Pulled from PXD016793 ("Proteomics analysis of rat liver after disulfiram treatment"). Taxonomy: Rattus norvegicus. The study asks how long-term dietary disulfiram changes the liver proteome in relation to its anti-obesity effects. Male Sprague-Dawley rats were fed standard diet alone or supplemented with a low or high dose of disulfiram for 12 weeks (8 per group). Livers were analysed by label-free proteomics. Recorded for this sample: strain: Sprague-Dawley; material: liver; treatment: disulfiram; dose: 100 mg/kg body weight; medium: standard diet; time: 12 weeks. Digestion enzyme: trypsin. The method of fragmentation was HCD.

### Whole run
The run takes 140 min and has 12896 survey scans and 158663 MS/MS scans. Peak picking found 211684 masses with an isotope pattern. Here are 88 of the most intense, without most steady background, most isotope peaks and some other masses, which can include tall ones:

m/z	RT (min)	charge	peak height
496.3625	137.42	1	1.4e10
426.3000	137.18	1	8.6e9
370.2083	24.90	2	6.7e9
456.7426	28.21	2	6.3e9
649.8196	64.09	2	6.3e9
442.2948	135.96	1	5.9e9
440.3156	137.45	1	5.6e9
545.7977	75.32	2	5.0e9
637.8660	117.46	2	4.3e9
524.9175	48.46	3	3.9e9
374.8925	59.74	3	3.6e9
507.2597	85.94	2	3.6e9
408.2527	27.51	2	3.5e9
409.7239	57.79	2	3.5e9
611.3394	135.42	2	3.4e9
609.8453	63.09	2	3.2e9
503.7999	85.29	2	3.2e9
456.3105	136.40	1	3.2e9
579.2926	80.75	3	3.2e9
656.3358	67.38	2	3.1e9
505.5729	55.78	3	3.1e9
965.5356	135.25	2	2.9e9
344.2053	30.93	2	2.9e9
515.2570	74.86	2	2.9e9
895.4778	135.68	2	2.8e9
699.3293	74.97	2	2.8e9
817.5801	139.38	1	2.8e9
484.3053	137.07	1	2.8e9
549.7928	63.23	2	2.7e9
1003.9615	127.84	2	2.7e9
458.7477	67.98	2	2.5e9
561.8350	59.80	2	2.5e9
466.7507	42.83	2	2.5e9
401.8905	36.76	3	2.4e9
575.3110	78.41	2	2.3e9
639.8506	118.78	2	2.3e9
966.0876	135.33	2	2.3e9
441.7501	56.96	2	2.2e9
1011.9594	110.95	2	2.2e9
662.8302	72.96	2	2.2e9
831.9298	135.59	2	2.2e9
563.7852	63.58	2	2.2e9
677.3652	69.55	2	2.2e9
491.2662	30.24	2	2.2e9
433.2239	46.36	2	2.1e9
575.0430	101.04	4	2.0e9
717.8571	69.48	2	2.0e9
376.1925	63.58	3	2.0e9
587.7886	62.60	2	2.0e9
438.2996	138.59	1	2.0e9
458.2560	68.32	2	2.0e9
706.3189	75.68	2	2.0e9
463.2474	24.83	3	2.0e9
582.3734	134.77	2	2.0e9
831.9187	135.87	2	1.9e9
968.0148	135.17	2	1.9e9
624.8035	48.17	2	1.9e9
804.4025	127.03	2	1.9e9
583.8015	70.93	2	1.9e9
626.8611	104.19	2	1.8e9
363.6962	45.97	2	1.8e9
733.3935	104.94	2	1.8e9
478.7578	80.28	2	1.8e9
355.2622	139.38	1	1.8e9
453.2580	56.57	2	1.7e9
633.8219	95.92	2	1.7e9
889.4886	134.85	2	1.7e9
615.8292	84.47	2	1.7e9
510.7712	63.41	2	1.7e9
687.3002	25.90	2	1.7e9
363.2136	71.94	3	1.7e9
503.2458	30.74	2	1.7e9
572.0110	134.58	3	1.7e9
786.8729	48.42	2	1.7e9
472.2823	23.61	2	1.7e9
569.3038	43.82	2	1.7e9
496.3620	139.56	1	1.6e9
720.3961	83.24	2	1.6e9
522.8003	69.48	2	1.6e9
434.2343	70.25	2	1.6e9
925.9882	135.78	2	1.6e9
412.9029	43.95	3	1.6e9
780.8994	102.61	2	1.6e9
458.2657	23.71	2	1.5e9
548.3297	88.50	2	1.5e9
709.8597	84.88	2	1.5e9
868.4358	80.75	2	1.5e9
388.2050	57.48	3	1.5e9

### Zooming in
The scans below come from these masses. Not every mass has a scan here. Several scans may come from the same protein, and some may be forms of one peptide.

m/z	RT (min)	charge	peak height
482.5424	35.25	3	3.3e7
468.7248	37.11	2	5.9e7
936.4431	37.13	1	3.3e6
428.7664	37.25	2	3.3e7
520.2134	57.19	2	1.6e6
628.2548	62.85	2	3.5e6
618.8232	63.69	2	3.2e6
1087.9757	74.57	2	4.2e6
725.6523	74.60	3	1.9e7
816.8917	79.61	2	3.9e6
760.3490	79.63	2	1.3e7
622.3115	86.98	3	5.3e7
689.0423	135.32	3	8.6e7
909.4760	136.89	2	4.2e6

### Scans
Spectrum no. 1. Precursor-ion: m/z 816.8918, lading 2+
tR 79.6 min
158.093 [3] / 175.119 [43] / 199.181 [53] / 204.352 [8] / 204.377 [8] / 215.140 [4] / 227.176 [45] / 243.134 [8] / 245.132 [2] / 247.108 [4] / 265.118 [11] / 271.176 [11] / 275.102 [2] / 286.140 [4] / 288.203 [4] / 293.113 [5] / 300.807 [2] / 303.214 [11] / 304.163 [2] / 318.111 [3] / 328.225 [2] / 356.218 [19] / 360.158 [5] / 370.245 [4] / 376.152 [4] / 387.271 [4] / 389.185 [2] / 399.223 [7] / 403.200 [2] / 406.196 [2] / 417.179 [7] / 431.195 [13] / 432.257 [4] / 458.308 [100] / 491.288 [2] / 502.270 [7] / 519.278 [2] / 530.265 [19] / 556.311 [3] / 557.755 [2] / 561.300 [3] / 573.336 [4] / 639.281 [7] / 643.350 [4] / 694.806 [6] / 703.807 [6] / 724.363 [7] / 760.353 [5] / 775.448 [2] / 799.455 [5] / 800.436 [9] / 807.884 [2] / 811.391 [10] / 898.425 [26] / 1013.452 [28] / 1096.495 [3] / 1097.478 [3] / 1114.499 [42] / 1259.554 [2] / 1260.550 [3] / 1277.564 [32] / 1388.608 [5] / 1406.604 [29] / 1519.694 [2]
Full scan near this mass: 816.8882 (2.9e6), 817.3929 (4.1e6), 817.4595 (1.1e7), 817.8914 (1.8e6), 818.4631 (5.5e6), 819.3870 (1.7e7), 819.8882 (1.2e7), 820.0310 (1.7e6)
ID: LLEYTDSSYEEKR
Estimated confidence: 0.99
Peaks accounted for:
ion	m/z
y_1	175.119
y_2	303.214
y_3	432.257
y_4	561.300
y_5	724.363
y_6	811.391
y_6++	406.196
y_7	898.425
y_8	1013.452
y_9	1114.499
y_9++	557.755
y_10	1277.564
y_10++	639.281
y_11	1406.604
y_11++	703.807
y_12	1519.694
y_12++	760.353
b_2	227.176
b_3	356.218
b_4	519.278
y_1-NH3	158.093
y_9-H2O	1096.495
y_9-NH3	1097.478
y_10-H2O	1259.554
y_11-H2O	1388.608
y_11-H2O++	694.806
a_2	199.181
a_3	328.225
a_4	491.288
precursor-H2O++	807.884
internal-LE-CO	215.140
internal-LE	243.134
internal-YT-H2O	247.108
internal-YT	265.118
internal-EY-H2O	275.102
internal-EY	293.113
y_10-H2O isotope	1260.550

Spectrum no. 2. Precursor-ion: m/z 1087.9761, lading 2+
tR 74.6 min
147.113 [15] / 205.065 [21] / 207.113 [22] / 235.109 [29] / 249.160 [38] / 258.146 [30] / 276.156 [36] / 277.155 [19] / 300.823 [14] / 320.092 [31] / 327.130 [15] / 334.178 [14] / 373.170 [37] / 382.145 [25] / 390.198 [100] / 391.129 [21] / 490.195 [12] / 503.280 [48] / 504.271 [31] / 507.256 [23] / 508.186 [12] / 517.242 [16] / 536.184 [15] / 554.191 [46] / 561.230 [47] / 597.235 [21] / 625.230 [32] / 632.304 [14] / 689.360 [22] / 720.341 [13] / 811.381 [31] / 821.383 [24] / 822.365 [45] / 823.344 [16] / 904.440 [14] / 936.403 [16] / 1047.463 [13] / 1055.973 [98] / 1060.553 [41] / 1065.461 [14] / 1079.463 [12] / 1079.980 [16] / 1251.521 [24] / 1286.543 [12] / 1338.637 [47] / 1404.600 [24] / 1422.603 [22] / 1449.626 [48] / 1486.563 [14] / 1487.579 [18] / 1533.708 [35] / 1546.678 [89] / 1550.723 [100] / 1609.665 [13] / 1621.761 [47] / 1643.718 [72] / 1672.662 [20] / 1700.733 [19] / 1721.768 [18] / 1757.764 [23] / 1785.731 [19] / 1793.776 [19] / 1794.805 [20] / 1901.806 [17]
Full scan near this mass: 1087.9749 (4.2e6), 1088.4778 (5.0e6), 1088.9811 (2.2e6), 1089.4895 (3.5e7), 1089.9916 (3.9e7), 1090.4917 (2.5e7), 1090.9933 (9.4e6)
ID: YAM[Oxidation]GDAPDYDRSQWLNEK
Estimated confidence: 0.99
Peaks accounted for:
ion	m/z
y_1	147.113
y_2	276.156
y_3	390.198
y_4	503.280
y_5	689.360
y_7	904.440
y_8	1060.553
y_10	1338.637
y_12	1550.723
y_13	1621.761
y_13++	811.381
y_15	1793.776
b_2	235.109
b_3	382.145
b_5	554.191
b_6	625.230
b_13	1486.563
b_14	1672.662
b_15	1785.731
y_2-H2O	258.146
y_3-NH3	373.170
y_12-NH3	1533.708
b_5-CH4SO	490.195
b_5-H2O	536.184
b_6-CH4SO	561.230
a_2	207.113
a_6	597.235
a_15	1757.764
precursor-CH4SO++	1055.973
precursor-NH3++	1079.463
internal-M[Oxidation]G	205.065
internal-M[Oxidation]GD	320.092
internal-AM[Oxidation]GD	391.129
b_13 isotope	1487.579

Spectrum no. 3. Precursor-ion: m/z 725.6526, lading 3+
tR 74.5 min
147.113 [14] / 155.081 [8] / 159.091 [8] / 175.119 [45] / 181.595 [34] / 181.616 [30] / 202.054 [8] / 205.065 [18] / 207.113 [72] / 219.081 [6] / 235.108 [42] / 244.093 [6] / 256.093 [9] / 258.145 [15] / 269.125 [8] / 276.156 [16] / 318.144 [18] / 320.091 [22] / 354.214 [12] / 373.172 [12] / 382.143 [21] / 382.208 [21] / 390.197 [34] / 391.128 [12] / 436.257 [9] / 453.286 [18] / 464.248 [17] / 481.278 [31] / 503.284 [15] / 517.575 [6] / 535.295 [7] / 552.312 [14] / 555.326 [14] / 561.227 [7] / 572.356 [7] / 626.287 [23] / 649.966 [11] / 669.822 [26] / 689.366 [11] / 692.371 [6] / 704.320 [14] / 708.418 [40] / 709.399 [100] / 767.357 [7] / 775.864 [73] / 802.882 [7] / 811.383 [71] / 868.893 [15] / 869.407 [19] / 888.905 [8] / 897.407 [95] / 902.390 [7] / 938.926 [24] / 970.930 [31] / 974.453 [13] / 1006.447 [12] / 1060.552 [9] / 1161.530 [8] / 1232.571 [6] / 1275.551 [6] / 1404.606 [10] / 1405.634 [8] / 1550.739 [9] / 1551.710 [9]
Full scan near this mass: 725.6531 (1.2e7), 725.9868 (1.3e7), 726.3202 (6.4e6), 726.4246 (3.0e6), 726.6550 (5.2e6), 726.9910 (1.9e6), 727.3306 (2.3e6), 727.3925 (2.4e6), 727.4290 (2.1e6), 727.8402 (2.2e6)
The same neutral mass as scan 2, at another charge and at about the same time. Shared peaks include that scan's y_1, y_2, y_3, y_4, y_5, y_8, y_12 and y_13++.
ID: YAM[Oxidation]GDAPDYDRSQWLNEK
Estimated confidence: 0.99
Peaks accounted for:
ion	m/z
y_1	147.113
y_2	276.156
y_3	390.197
y_4	503.284
y_5	689.366
y_8	1060.552
y_10++	669.822
y_12	1550.739
y_12++	775.864
y_13++	811.383
y_14++	868.893
y_15++	897.407
y_16++	970.930
y_17++	1006.447
b_2	235.108
b_3	382.143
y_2-H2O	258.145
y_3-NH3	373.172
y_12-NH3++	767.357
y_15-NH3++	888.905
y_16-CH4SO++	938.926
b_3-CH4SO	318.144
b_6-CH4SO	561.227
a_2	207.113
precursor-CH4SO+++	704.320
internal-M[Oxidation]G	205.065
internal-AM[Oxidation]	219.081
internal-NE	244.093
internal-M[Oxidation]GD	320.091
internal-AM[Oxidation]GD	391.128
Imm-W	159.091

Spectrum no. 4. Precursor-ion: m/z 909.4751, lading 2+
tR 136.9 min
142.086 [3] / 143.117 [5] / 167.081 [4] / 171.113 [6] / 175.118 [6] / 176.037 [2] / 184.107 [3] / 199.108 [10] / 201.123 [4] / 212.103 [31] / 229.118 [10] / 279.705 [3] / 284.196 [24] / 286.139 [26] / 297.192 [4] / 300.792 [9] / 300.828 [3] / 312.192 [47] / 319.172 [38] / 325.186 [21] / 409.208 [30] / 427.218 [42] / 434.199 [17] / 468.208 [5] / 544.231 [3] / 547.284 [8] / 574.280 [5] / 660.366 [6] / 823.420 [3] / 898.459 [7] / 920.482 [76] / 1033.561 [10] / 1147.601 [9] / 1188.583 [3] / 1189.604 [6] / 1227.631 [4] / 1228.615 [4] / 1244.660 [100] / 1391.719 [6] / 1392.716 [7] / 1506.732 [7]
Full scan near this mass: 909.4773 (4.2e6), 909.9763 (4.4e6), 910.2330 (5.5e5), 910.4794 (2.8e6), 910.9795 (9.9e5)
ID: [Formyl]-LGLDFPNLPYLIDGSR
Estimated confidence: 0.85
Peaks accounted for:
ion	m/z
y_1	175.118
y_3	319.172
y_4	434.199
y_5	547.284
y_6	660.366
y_7	823.420
y_8	920.482
y_9	1033.561
y_10	1147.601
y_11	1244.660
y_12	1391.719
y_13	1506.732
b_1	142.086
b_2	199.108
b_3	312.192
b_4	427.218
b_5	574.280
b_8	898.459
y_11-NH3	1227.631
b_4-H2O	409.208
a_2	171.113
a_3	284.196
internal-PN-CO	184.107
internal-LD-CO	201.123
internal-PN	212.103
internal-LD	229.118
internal-GLD	286.139
internal-PNL	325.186
y_12 isotope	1392.716

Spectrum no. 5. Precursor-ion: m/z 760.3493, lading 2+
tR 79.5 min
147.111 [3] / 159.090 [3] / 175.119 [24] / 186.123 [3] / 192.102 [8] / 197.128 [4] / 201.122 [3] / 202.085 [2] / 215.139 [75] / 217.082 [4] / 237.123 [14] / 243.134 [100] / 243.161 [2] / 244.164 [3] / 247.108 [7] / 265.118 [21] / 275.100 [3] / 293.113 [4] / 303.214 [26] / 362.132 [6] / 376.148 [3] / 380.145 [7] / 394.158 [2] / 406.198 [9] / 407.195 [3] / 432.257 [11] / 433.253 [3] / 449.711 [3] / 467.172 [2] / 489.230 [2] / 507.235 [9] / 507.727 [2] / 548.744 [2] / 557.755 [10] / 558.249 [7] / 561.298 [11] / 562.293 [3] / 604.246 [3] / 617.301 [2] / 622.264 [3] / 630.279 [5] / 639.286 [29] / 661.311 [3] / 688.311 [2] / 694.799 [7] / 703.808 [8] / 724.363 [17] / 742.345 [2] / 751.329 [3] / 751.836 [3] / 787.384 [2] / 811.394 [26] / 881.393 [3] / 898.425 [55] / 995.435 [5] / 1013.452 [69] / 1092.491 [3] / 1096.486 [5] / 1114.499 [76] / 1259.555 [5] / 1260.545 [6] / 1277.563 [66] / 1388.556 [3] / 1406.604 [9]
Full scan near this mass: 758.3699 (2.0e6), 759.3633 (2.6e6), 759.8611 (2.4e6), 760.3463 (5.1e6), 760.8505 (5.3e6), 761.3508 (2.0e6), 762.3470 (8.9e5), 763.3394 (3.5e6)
Relative to scan 1, this peptide measures about 113.09 Da lighter. The two peak together, so the shorter may have broken off the longer in the ion source. Shared peaks include that scan's y_7, y_8, y_9, y_9++, y_10, y_10++, y_11 and y_11++. Moved by the same mass: scan 1's b_3 to 243.134 (b_2 here), b_4 to 406.198 (b_3 here).
ID: LEYTDSSYEEKR
Estimated confidence: 0.99
Peaks accounted for:
ion	m/z
y_1	175.119
y_2	303.214
y_3	432.257
y_4	561.298
y_5	724.363
y_6	811.394
y_7	898.425
y_8	1013.452
y_9	1114.499
y_9++	557.755
y_10	1277.563
y_10++	639.286
y_11	1406.604
y_11++	703.808
b_2	243.134
b_3	406.198
y_7-NH3	881.393
y_8-H2O	995.435
y_9-H2O	1096.486
y_9-H2O++	548.744
y_10-H2O	1259.555
y_10-NH3	1260.545
y_10-H2O++	630.279
y_11-H2O++	694.799
b_4-H2O	489.230
a_2	215.139
precursor-NH3++	751.836
internal-TD	217.082
internal-YT-CO	237.123
internal-YT-H2O	247.108
internal-YT	265.118
internal-EY-H2O	275.100
internal-EY	293.113
internal-YTD-H2O	362.132
internal-EYT-H2O	376.148
internal-YTD	380.145
internal-EYT	394.158

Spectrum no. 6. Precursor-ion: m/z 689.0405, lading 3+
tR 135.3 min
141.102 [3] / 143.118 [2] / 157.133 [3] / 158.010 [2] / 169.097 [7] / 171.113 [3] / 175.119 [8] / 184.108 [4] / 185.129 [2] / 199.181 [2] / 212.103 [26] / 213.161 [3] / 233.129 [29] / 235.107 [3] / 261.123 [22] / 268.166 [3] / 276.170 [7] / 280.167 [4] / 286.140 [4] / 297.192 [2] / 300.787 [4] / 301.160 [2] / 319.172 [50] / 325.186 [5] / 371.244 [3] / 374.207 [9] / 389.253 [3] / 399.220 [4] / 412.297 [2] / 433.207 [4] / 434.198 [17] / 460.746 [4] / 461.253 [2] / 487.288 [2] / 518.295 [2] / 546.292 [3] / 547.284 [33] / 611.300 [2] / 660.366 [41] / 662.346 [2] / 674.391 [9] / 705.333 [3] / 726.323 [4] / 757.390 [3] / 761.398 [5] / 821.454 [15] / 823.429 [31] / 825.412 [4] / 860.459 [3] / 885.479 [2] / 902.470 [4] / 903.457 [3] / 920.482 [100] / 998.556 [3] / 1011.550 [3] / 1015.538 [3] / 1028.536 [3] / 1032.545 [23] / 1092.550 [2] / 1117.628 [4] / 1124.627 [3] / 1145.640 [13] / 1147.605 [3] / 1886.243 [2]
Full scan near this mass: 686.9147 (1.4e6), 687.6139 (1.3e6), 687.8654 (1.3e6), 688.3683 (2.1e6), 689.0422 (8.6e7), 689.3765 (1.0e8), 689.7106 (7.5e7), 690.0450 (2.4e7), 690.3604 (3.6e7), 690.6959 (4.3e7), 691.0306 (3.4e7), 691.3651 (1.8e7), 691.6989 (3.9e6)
Against scan 4, this peptide measures about 247.16 Da heavier. The peaks in common include that scan's y_1, y_3, y_4, y_5, y_6, y_7, y_8 and y_10. Moved by the same mass: that scan's b_1 to 389.253 (b_3 here), b_4 to 674.391 (b_6 here), b_5 to 821.454 (b_7 here), b_8 to 1145.640 (b_10 here).
ID: FKLGLDFPNLPYLIDGSR
Estimated confidence: 0.99
Peaks accounted for:
ion	m/z
y_1	175.119
y_3	319.172
y_4	434.198
y_5	547.284
y_6	660.366
y_7	823.429
y_8	920.482
y_8++	460.746
y_10	1147.605
b_2	276.170
b_3	389.253
b_6	674.391
b_7	821.454
b_9	1032.545
b_10	1145.640
y_3-H2O	301.160
y_8-NH3	903.457
b_3-H2O	371.244
b_9-NH3	1015.538
internal-LG-CO	143.118
internal-LG	171.113
internal-PN-CO	184.108
internal-PN	212.103
internal-PY-CO	233.129
internal-PY	261.123
internal-GLD	286.140
internal-PNL	325.186
internal-LPY	374.207
internal-LGLD	399.220
internal-GLDF	433.207
internal-LPYL	487.288

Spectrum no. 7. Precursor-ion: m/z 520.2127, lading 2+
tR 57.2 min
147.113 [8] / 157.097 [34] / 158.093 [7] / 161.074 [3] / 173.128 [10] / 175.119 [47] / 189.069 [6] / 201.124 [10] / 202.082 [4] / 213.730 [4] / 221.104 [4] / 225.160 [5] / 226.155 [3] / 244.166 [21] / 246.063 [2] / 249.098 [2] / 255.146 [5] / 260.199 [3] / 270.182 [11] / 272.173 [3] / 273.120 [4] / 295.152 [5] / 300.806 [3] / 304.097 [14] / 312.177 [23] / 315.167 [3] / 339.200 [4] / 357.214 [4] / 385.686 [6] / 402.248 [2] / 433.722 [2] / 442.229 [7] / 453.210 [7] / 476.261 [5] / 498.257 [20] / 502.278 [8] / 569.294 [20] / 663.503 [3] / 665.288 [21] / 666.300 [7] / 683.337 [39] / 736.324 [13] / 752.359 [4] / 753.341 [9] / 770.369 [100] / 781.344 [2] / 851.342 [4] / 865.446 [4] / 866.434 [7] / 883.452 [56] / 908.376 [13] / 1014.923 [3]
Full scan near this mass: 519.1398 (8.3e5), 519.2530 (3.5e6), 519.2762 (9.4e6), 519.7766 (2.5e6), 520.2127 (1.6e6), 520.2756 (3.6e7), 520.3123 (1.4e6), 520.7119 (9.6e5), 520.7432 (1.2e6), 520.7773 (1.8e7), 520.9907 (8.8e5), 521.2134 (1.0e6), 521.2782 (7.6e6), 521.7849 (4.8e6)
ID: MGDAPDYDR
Estimated confidence: 0.99
Peaks accounted for:
ion	m/z
y_1	175.119
y_3	453.210
y_5	665.288
y_6	736.324
y_7	851.342
y_8	908.376
b_2	189.069
b_3	304.097
y_1-NH3	158.093
y_2-NH3	273.120
a_2	161.074
Looks chimeric with: GVLSNAWHR (2+), giving b_2 157.097, b_3 270.182, y_2 312.177, b_4 357.214, y_3 498.257, y_4 569.294, y_5 683.337, y_6 770.369, y_7 883.452

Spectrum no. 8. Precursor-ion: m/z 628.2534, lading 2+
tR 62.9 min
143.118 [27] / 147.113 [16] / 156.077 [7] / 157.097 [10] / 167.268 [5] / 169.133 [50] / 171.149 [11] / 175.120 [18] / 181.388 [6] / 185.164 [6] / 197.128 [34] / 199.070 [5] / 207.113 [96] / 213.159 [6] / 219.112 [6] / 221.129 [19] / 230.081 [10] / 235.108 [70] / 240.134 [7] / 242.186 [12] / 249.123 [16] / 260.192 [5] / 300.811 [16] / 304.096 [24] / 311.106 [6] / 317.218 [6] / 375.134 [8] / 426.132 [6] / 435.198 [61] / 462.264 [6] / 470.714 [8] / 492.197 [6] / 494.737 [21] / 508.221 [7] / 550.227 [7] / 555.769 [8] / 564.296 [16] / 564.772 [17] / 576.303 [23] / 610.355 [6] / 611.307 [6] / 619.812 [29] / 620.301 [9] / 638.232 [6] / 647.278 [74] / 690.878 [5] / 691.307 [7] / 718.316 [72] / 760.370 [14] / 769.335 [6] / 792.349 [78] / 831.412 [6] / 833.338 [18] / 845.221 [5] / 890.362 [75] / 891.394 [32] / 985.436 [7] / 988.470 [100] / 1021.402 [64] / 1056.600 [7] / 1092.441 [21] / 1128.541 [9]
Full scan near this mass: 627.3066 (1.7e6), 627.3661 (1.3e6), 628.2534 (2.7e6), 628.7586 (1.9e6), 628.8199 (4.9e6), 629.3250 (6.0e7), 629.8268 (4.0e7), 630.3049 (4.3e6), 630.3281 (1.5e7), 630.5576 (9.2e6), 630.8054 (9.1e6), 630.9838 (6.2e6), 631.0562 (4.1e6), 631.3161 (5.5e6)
ID: YAMGDAPDYD[Dehydrated]R
Estimated confidence: 0.85
Peaks accounted for:
ion	m/z
y_1	175.120
y_3	435.198
y_4	550.227
y_5	647.278
y_6	718.316
y_7	833.338
y_8	890.362
y_9	1021.402
y_10	1092.441
b_2	235.108
a_2	207.113
internal-MGD	304.096
internal-AMGD	375.134

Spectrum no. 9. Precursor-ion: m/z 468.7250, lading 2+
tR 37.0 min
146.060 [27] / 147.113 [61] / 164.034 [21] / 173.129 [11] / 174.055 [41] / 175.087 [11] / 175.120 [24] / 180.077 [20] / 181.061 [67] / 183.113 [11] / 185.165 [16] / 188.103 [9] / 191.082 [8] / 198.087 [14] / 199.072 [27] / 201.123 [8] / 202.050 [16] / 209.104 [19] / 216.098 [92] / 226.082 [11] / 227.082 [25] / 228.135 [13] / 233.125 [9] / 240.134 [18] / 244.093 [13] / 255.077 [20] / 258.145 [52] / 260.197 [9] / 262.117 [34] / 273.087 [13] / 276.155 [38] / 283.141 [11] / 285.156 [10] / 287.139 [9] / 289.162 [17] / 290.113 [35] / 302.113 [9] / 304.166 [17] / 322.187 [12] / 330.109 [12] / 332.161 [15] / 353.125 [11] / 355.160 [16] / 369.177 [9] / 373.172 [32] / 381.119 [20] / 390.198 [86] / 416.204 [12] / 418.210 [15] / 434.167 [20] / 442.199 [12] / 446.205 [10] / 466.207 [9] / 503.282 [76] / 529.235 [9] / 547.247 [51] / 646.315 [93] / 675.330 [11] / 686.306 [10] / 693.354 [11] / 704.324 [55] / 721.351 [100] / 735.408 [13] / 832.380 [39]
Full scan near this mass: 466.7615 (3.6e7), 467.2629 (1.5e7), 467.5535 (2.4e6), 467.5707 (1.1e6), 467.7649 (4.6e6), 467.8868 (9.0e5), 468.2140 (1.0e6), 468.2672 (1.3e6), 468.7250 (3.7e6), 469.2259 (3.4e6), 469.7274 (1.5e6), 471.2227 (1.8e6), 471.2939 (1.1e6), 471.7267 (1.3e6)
Against scan 3, this peptide measures about 1238.50 Da lighter. Recurring here: scan 3's y_1, y_2, y_3 and y_4.
ID: SQW[Dioxidation]LNEK
Estimated confidence: 0.90
Peaks accounted for:
ion	m/z
y_1	147.113
y_2	276.155
y_3	390.198
y_4	503.282
y_5	721.351
b_2	216.098
b_3	434.167
b_4	547.247
y_2-H2O	258.145
y_3-NH3	373.172
y_5-NH3	704.324
y_6-NH3	832.380
y_6-H2O++	416.204
b_2-H2O	198.087
b_2-NH3	199.072
b_4-H2O	529.235
a_2	188.103
internal-NE-H2O	226.082
internal-LN	228.135
internal-NE	244.093
internal-W[Dioxidation]L-CO	304.166
internal-W[Dioxidation]L	332.161
internal-W[Dioxidation]LN	446.205

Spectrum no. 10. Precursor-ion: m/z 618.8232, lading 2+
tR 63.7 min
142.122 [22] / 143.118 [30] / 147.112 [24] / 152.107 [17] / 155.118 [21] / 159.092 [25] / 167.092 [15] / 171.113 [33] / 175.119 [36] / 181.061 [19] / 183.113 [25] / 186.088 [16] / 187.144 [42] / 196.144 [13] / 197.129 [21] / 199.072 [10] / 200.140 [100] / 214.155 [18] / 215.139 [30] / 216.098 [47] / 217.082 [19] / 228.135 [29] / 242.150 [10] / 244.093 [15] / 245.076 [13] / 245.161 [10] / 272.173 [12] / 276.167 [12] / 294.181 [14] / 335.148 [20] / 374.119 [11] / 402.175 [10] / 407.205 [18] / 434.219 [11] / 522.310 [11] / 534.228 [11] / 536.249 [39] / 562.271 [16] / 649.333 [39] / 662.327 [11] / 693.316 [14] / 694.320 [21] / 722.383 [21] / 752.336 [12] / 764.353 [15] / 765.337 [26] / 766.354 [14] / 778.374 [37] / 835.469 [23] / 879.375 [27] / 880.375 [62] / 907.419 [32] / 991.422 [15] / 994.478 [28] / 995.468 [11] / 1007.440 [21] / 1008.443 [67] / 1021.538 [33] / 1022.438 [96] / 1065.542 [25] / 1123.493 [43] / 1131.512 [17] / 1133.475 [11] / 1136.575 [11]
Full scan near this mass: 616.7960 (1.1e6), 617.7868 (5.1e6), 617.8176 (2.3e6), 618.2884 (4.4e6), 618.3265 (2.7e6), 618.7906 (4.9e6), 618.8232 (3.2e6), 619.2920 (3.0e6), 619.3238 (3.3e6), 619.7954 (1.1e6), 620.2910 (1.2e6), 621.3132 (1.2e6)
ID: SQWLNEK[Carbamidomethyl]FK
Estimated confidence: 0.35
Peaks accounted for:
ion	m/z
y_1	147.112
y_2	294.181
y_5	722.383
y_6	835.469
y_7	1021.538
b_2	216.098
b_3	402.175
b_2-NH3	199.072
Imm-W	159.092

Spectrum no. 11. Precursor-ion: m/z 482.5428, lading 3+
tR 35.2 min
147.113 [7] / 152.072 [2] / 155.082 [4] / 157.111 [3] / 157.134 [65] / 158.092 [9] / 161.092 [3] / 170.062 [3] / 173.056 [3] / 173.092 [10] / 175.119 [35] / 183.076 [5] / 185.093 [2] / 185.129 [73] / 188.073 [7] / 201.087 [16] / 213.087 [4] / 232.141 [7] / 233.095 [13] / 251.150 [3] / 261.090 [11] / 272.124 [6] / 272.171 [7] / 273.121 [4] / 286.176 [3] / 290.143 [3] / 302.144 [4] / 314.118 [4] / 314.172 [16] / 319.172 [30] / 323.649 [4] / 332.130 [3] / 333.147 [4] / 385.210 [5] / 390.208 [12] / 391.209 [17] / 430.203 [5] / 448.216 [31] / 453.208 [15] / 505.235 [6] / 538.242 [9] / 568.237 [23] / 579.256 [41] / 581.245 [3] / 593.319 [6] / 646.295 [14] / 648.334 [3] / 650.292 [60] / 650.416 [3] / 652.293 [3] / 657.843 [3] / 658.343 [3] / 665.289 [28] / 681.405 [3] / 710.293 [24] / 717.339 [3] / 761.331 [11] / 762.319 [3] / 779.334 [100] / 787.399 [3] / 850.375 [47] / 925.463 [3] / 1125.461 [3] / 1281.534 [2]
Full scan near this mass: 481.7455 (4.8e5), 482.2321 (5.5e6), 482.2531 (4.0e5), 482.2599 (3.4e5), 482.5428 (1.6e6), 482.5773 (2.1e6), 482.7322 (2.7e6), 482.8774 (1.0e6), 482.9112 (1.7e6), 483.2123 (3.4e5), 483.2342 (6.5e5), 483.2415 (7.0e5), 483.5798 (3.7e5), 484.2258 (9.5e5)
Compared with scan 7, this peptide measures about 406.20 Da heavier. The peaks in common include scan 7's y_1, y_3 and y_5. Moved by the same mass: scan 7's b_3 to 710.293 (b_6 here).
ID: RYAM[Oxidation]GDAPDYDR
Estimated confidence: 0.99
Peaks accounted for:
ion	m/z
y_1	175.119
y_2	290.143
y_3	453.208
y_4	568.237
y_5	665.289
y_5++	333.147
b_3	391.209
b_4	538.242
b_6	710.293
y_1-NH3	158.092
y_2-NH3	273.121
b_6-CH4SO	646.295

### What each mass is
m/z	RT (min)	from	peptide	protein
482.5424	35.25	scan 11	RYAM[Oxidation]GDAPDYDR	Gstm1
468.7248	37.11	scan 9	SQW[Dioxidation]LNEK	Gstm1 (or a close relative)
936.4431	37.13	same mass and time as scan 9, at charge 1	SQW[Dioxidation]LNEK	Gstm1 (or a close relative)
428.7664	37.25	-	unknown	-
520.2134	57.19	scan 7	MGDAPDYDR	Gstm1 (or a close relative)
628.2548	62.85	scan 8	YAMGDAPDYD[Dehydrated]R	Gstm1
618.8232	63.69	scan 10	SQWLNEK[Carbamidomethyl]FK (only a guess)	Gstm1 (or a close relative), if the peptide is right
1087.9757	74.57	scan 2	YAM[Oxidation]GDAPDYDRSQWLNEK	Gstm1
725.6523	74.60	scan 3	YAM[Oxidation]GDAPDYDRSQWLNEK	Gstm1
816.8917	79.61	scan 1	LLEYTDSSYEEKR	Gstm1 (or a close relative)
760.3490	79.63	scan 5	LEYTDSSYEEKR	Gstm1 (or a close relative)
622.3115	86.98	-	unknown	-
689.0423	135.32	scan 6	FKLGLDFPNLPYLIDGSR	Gstm1
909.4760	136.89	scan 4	[Formyl]-LGLDFPNLPYLIDGSR	Gstm1

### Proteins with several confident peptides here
- Scans 1, 2, 3, 4, 5, 6, 7, 8, 9 and 11: 9 peptides of Glutathione S-transferase Mu 1 (Gstm1, P04905). These scans cover residues 20-68 of its 218 residues. 4 of the peptides could also come from a close relative. Scan 10 may belong here too.